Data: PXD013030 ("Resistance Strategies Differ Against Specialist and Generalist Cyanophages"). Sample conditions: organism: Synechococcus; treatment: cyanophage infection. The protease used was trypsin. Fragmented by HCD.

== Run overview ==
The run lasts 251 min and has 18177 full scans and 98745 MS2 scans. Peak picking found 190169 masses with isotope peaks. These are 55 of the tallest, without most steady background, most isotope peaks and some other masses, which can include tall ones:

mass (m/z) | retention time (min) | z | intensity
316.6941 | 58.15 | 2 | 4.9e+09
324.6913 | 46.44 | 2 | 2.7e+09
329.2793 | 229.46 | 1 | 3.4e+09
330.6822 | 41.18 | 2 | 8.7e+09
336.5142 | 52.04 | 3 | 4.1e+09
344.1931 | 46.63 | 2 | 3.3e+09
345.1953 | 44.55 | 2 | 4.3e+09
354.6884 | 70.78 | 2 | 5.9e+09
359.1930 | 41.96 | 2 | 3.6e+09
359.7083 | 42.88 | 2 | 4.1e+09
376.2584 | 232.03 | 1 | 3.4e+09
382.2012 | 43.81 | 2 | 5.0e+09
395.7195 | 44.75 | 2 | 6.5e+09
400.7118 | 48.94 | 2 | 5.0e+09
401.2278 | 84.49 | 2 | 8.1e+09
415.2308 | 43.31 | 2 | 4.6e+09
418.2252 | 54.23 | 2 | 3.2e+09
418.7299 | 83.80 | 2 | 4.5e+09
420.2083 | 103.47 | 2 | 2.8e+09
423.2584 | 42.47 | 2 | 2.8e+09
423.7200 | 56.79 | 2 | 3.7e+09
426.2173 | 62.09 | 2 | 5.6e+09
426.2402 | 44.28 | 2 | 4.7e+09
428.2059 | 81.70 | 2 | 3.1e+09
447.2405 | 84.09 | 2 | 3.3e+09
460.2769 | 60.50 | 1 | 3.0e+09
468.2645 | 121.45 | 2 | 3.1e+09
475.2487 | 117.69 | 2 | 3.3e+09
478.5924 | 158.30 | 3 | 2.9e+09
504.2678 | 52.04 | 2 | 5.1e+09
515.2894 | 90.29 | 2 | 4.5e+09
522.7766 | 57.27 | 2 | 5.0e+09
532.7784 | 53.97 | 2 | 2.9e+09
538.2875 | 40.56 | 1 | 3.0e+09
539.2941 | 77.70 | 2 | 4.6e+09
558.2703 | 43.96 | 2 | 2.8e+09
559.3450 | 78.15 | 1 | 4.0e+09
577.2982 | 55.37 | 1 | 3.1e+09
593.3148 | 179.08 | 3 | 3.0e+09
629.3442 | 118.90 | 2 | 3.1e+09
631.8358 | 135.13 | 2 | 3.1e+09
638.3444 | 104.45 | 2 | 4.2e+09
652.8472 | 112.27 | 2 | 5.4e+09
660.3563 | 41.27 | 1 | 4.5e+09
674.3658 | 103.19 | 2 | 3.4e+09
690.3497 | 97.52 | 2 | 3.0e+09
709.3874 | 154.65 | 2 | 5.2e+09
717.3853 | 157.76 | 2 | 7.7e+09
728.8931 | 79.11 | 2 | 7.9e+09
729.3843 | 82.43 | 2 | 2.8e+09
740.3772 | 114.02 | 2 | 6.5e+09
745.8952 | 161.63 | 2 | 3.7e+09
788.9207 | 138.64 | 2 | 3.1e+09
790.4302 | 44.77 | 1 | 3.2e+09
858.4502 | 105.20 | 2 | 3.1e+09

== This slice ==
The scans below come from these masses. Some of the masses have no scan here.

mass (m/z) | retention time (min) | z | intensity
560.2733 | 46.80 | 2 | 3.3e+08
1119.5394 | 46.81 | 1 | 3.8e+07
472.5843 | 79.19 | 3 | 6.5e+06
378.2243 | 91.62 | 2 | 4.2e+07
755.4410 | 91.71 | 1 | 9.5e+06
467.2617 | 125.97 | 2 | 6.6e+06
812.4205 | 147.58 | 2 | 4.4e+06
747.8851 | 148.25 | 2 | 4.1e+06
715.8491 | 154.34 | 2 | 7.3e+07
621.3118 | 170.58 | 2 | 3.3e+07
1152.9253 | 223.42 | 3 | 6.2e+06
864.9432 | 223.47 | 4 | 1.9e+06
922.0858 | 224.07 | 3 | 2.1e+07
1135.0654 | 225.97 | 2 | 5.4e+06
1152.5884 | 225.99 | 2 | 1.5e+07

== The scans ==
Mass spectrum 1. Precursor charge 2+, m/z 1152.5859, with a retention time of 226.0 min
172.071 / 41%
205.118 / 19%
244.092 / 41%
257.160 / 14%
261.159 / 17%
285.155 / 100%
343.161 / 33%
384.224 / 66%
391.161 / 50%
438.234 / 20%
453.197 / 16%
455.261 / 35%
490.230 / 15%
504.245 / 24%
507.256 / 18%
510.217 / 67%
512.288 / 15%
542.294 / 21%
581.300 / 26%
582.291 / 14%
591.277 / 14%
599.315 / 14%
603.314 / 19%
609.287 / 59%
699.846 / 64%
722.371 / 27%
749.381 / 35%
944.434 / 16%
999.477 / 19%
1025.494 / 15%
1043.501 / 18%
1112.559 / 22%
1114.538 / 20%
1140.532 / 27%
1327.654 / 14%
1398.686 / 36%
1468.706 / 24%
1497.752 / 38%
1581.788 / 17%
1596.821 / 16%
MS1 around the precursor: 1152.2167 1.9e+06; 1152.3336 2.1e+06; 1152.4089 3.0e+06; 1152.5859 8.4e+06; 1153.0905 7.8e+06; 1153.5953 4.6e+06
Marked peaks: b2+ at 172.071, y2+ at 205.118, int DQ at 244.092, a3+ at 257.160, int FL at 261.159, b3+ at 285.155, int VDQ at 343.161, b4+ at 384.224, int DQF at 391.161, b5+ at 455.261, int VDQF at 490.230, int DQFL at 504.245, b6+ at 542.294, b7-H2O+ at 581.300, b7+ at 599.315, b11+ at 999.477, b12+ at 1112.559, b14+ at 1327.654, b15+ at 1398.686, b16+ at 1497.752, b17+ at 1596.821
Best candidate: [Carbamidomethyl]-GGIVASGPTSDLSQAVVDQFLSV (more likely than not)

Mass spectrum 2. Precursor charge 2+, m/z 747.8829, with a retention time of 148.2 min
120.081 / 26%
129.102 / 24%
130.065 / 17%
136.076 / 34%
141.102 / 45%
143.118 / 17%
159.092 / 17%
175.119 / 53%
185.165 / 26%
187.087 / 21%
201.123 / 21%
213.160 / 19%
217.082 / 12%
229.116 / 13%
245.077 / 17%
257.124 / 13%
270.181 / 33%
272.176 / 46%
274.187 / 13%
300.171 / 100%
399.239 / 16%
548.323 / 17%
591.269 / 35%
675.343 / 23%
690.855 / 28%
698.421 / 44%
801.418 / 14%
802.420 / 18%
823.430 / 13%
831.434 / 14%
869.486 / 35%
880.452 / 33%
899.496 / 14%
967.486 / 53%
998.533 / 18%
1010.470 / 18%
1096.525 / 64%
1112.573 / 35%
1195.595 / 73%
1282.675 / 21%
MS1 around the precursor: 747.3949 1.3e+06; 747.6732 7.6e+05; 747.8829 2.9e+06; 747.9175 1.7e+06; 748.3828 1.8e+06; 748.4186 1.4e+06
Marked peaks: imm(Y) at 136.076, imm(W) at 159.092, y1+ at 175.119, int VE-CO at 201.123, int ES at 217.082, int VE at 229.116, a2+ at 272.176, b2+ at 300.171, b3+ at 399.239, y4+ at 548.323, y7+ at 823.430, y8+ at 880.452, y9+ at 967.486, y10+ at 1096.525, y11+ at 1195.595
Best candidate: LWVESGSSTPYLR (almost certain)

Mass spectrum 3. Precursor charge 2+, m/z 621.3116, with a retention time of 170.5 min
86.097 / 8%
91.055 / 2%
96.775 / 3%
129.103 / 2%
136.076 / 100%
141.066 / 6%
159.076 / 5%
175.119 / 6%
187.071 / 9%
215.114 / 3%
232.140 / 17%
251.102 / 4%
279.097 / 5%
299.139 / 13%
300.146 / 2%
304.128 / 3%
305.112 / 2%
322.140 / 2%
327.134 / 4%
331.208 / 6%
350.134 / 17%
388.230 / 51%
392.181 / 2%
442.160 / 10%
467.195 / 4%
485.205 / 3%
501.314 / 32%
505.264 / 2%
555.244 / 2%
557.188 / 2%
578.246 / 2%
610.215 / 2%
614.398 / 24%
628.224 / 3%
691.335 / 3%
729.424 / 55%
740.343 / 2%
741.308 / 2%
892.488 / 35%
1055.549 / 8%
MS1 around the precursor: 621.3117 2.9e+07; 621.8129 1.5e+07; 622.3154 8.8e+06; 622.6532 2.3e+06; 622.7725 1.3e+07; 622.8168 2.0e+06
Marked peaks: imm(L/I) at 86.097, imm(Y) at 136.076, a2+ at 159.076, y1+ at 175.119, b2+ at 187.071, y2-NH3+ at 215.114, y2+ at 232.140, int DY-CO at 251.102, int DY at 279.097, int YY-CO at 299.139, a3+ at 322.140, int YY at 327.134, y3+ at 331.208, b3+ at 350.134, y4+ at 388.230, int YDL at 392.181, int DYY at 442.160, y5+ at 501.314, int YDLL at 505.264, int YYDL at 555.244, int DYYD at 557.188, b5-H2O+ at 610.215, y6+ at 614.398, b5+ at 628.224, y7+ at 729.424, b6+ at 741.308, y8+ at 892.488, y9+ at 1055.549
Best candidate: ADYYDLLGVGR (almost certain)

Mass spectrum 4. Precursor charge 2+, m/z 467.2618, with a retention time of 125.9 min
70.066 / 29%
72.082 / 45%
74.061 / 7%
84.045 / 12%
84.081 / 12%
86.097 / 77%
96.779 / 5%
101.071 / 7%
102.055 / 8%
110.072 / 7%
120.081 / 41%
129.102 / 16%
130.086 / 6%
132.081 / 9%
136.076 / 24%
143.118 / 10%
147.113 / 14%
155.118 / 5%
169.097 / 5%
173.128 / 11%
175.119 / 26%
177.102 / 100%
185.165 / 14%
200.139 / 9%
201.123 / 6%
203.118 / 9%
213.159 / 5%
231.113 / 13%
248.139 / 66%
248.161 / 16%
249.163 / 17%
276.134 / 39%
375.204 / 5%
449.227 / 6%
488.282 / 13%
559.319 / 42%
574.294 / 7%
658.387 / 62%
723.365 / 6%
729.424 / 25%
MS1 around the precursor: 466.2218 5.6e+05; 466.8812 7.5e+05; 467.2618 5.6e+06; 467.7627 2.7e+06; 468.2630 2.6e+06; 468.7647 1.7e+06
Marked peaks: imm(V) at 72.082, imm(E-H2O) at 84.045, imm(L/I) at 86.097, imm(E) at 102.055, imm(F) at 120.081, y1+ at 175.119, a1+ at 177.102, a2+ at 248.139, b2+ at 276.134, b3+ at 375.204, y4+ at 488.282, y5+ at 559.319, y6+ at 658.387, y7+ at 729.424
Best candidate: [Carbamidomethyl]-FAVAALER (highly likely)

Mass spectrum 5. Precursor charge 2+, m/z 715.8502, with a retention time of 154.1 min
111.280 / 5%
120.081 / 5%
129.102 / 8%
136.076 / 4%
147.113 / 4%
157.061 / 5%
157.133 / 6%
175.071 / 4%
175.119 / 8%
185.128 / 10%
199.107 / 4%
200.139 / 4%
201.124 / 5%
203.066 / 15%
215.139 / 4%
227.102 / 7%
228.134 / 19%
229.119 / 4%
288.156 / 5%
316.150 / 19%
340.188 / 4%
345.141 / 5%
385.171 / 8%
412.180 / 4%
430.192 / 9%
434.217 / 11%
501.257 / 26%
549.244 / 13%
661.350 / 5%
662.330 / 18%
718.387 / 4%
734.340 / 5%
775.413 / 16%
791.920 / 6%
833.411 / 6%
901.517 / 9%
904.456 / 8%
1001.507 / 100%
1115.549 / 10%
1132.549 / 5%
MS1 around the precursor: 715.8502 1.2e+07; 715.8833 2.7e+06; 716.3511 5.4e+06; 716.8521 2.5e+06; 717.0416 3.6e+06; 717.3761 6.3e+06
Marked peaks: a2+ at 175.071, y1+ at 175.119, int PE-CO at 199.107, int LN-CO at 200.139, int DL-CO at 201.124, b2+ at 203.066, int PE at 227.102, int LN at 228.134, int DL at 229.119, a3+ at 288.156, b3+ at 316.150, int PEL at 340.188, b4-H2O+ at 412.180, b4+ at 430.192, y3+ at 434.217, y8++ at 501.257, y4+ at 549.244, y5+ at 662.330, y6+ at 775.413, y7+ at 904.456, y8+ at 1001.507, y9+ at 1115.549
Best candidate: SDLNPELLDQMR (almost certain)

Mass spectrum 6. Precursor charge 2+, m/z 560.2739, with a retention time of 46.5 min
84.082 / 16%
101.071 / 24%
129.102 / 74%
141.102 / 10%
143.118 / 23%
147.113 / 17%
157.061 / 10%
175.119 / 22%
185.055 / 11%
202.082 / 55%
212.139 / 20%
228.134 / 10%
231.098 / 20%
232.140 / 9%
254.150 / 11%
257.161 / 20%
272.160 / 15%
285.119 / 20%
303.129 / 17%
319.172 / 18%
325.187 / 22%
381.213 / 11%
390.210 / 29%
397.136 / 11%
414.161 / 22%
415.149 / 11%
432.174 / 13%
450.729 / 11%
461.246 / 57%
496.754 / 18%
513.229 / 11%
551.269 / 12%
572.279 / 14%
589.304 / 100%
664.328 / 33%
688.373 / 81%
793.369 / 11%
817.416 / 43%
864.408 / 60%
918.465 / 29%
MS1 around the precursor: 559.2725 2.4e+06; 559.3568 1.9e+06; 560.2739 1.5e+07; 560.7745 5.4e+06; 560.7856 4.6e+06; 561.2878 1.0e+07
Marked peaks: imm(Q) at 101.071, y1+ at 175.119, b2-NH3+ at 185.055, b2+ at 202.082, int VQ at 228.134, int TE at 231.098, y2+ at 232.140, b3-H2O+ at 285.119, b3+ at 303.129, y3+ at 319.172, y4+ at 390.210, b4-H2O+ at 414.161, b4-NH3+ at 415.149, b4+ at 432.174, y9-H2O++ at 450.729, y5+ at 461.246, b5-H2O+ at 513.229, parent-H2O++ at 551.269, y6-NH3+ at 572.279, y6+ at 589.304, y7+ at 688.373, y8+ at 817.416, y9+ at 918.465
Best candidate: SNTEVQAASGR (almost certain)

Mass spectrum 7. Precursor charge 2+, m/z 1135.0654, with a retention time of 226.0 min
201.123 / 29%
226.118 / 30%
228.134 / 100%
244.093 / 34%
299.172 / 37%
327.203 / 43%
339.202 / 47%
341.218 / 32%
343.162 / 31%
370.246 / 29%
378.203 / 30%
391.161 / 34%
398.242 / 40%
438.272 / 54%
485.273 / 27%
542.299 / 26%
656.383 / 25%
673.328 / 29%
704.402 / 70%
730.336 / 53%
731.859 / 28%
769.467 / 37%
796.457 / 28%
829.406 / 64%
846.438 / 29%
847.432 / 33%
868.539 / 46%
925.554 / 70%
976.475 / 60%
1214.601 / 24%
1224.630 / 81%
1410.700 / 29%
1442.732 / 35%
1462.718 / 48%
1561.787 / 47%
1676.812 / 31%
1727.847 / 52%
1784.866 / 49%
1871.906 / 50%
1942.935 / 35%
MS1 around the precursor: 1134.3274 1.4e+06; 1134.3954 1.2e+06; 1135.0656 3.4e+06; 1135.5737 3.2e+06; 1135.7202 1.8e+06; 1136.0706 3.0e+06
Marked peaks: b3+ at 228.134, int QAV at 299.172, b4+ at 327.203, int GIVA at 341.218, int SGPT at 343.162, a5+ at 370.246, b5+ at 398.242, b6+ at 485.273, b7+ at 542.299, y6+ at 730.336, y7+ at 829.406, y11+ at 1214.601, b18+ at 1676.812, y16+ at 1727.847, y17+ at 1784.866, y18+ at 1871.906, y19+ at 1942.935
Best candidate: GGIVASGPTSDLSQAVVDQFLSV + a sodium ion in place of a proton (+21.982 Da) (site open) (about even)

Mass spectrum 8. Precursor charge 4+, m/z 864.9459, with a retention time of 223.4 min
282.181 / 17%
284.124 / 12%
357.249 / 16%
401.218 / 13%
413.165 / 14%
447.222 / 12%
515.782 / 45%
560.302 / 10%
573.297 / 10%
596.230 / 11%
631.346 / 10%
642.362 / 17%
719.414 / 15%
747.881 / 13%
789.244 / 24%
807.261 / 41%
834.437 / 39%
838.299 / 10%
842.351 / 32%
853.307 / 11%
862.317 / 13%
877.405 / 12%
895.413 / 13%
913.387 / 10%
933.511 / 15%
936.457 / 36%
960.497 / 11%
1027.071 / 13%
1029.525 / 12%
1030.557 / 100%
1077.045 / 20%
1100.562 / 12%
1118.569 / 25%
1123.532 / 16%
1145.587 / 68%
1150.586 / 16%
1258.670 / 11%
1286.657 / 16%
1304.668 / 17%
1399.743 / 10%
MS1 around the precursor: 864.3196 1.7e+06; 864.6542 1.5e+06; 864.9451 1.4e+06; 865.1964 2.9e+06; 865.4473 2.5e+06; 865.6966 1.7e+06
Marked peaks: int APL at 282.181, int PAD at 284.124, y3+ at 357.249, int VPGF at 401.218, int PADE at 413.165, y9++ at 515.782, y10++ at 573.297, int PGFVLQ at 642.362, y6+ at 719.414, y7+ at 834.437, y8+ at 933.511, y18++ at 936.457, y9+ at 1030.557, y21++ at 1077.045, y10+ at 1145.587, y11+ at 1258.670, b14+ at 1304.668
Best candidate: SVPGFVLQGGGFSAPLAPADEGGSIDPVDTFNPIK (highly likely)

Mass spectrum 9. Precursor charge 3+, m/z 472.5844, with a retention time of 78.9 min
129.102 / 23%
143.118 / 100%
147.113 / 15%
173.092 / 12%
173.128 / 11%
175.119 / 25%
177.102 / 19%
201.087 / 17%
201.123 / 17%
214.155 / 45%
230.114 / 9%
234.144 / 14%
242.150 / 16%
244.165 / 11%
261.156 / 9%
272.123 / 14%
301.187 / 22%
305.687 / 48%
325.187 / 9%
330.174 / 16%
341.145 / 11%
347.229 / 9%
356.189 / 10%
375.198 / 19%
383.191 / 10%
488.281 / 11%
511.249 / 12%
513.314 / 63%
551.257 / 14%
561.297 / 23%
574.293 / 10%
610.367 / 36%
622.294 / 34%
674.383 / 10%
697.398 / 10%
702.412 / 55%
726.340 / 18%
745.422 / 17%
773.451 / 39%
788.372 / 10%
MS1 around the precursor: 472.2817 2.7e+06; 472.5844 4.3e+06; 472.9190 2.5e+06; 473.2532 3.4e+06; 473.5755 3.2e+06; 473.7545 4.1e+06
Marked peaks: y1+ at 175.119, a2+ at 201.123, y5++ at 305.687, y4+ at 513.314, b5+ at 551.257, y5+ at 610.367, b6+ at 622.294, y6+ at 697.398, b8-H2O+ at 788.372
Best candidate: DIHGQAPSPPIQR (almost certain)

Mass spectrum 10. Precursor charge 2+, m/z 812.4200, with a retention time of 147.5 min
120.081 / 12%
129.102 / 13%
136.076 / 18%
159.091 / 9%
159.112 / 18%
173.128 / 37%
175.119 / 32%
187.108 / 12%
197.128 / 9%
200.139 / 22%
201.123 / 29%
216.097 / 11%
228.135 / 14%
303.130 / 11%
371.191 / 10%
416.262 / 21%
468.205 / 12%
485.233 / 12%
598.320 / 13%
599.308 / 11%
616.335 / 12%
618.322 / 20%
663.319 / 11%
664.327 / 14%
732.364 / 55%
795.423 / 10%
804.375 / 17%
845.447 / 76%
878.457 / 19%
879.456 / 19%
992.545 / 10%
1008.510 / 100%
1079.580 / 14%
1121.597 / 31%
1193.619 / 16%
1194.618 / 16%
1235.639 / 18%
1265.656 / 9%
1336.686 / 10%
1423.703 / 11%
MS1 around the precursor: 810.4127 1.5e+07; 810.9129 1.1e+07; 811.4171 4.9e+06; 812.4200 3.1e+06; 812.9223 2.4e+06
Marked peaks: imm(Y) at 136.076, a2+ at 173.128, y1+ at 175.119, int NL-CO at 200.139, b2+ at 201.123, int TN at 216.097, int NL at 228.135, int STN at 303.130, b4-H2O+ at 371.191, y4+ at 416.262, b5-H2O+ at 485.233, b6-H2O+ at 598.320, b6-NH3+ at 599.308, b6+ at 616.335, y6+ at 618.322, y7+ at 732.364, y8+ at 845.447, y9+ at 1008.510, y10+ at 1121.597, y11+ at 1235.639, y12+ at 1336.686
Best candidate: SLSTNLYLNSDGAIR (almost certain)

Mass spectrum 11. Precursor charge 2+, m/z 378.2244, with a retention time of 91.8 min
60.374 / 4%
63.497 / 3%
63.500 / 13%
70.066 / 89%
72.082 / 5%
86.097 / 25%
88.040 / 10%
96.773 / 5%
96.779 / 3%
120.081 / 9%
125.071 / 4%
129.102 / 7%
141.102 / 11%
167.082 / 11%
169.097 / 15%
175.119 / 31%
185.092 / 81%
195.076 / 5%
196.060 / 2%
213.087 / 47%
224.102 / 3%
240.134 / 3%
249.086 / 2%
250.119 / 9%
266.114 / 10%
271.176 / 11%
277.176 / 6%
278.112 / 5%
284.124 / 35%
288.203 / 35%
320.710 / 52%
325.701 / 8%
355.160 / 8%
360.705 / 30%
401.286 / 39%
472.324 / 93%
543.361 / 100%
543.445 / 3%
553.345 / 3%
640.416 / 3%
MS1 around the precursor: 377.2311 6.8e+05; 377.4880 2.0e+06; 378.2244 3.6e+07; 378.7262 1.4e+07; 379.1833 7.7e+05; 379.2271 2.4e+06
Marked peaks: imm(P) at 70.066, imm(L/I) at 86.097, a1+ at 88.040, int PA-CO at 141.102, int PA at 169.097, y1+ at 175.119, a2+ at 185.092, b2-H2O+ at 195.076, b2+ at 213.087, int PAA at 240.134, b3-H2O+ at 266.114, y2-NH3+ at 271.176, b3+ at 284.124, y2+ at 288.203, y6++ at 320.710, b4+ at 355.160, y3+ at 401.286, y4+ at 472.324, y5+ at 543.361, y6+ at 640.416
Best candidate: DPAAILR (almost certain)

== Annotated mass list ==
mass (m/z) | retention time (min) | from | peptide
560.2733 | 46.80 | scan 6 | SNTEVQAASGR
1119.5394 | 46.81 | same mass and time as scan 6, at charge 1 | SNTEVQAASGR
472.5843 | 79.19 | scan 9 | DIHGQAPSPPIQR
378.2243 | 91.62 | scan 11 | DPAAILR
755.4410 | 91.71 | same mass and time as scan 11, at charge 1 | DPAAILR
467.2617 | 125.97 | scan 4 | [Carbamidomethyl]-FAVAALER
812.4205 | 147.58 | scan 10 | SLSTNLYLNSDGAIR
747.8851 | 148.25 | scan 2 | LWVESGSSTPYLR
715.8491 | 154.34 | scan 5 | SDLNPELLDQMR
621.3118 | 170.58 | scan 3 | ADYYDLLGVGR
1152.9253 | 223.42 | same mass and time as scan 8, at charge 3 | SVPGFVLQGGGFSAPLAPADEGGSIDPVDTFNPIK
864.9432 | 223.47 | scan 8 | SVPGFVLQGGGFSAPLAPADEGGSIDPVDTFNPIK
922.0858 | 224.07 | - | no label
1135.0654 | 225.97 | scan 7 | GGIVASGPTSDLSQAVVDQFLSV + a sodium ion in place of a proton (+21.982 Da) (site open) (only a guess)
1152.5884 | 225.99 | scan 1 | [Carbamidomethyl]-GGIVASGPTSDLSQAVVDQFLSV (uncertain)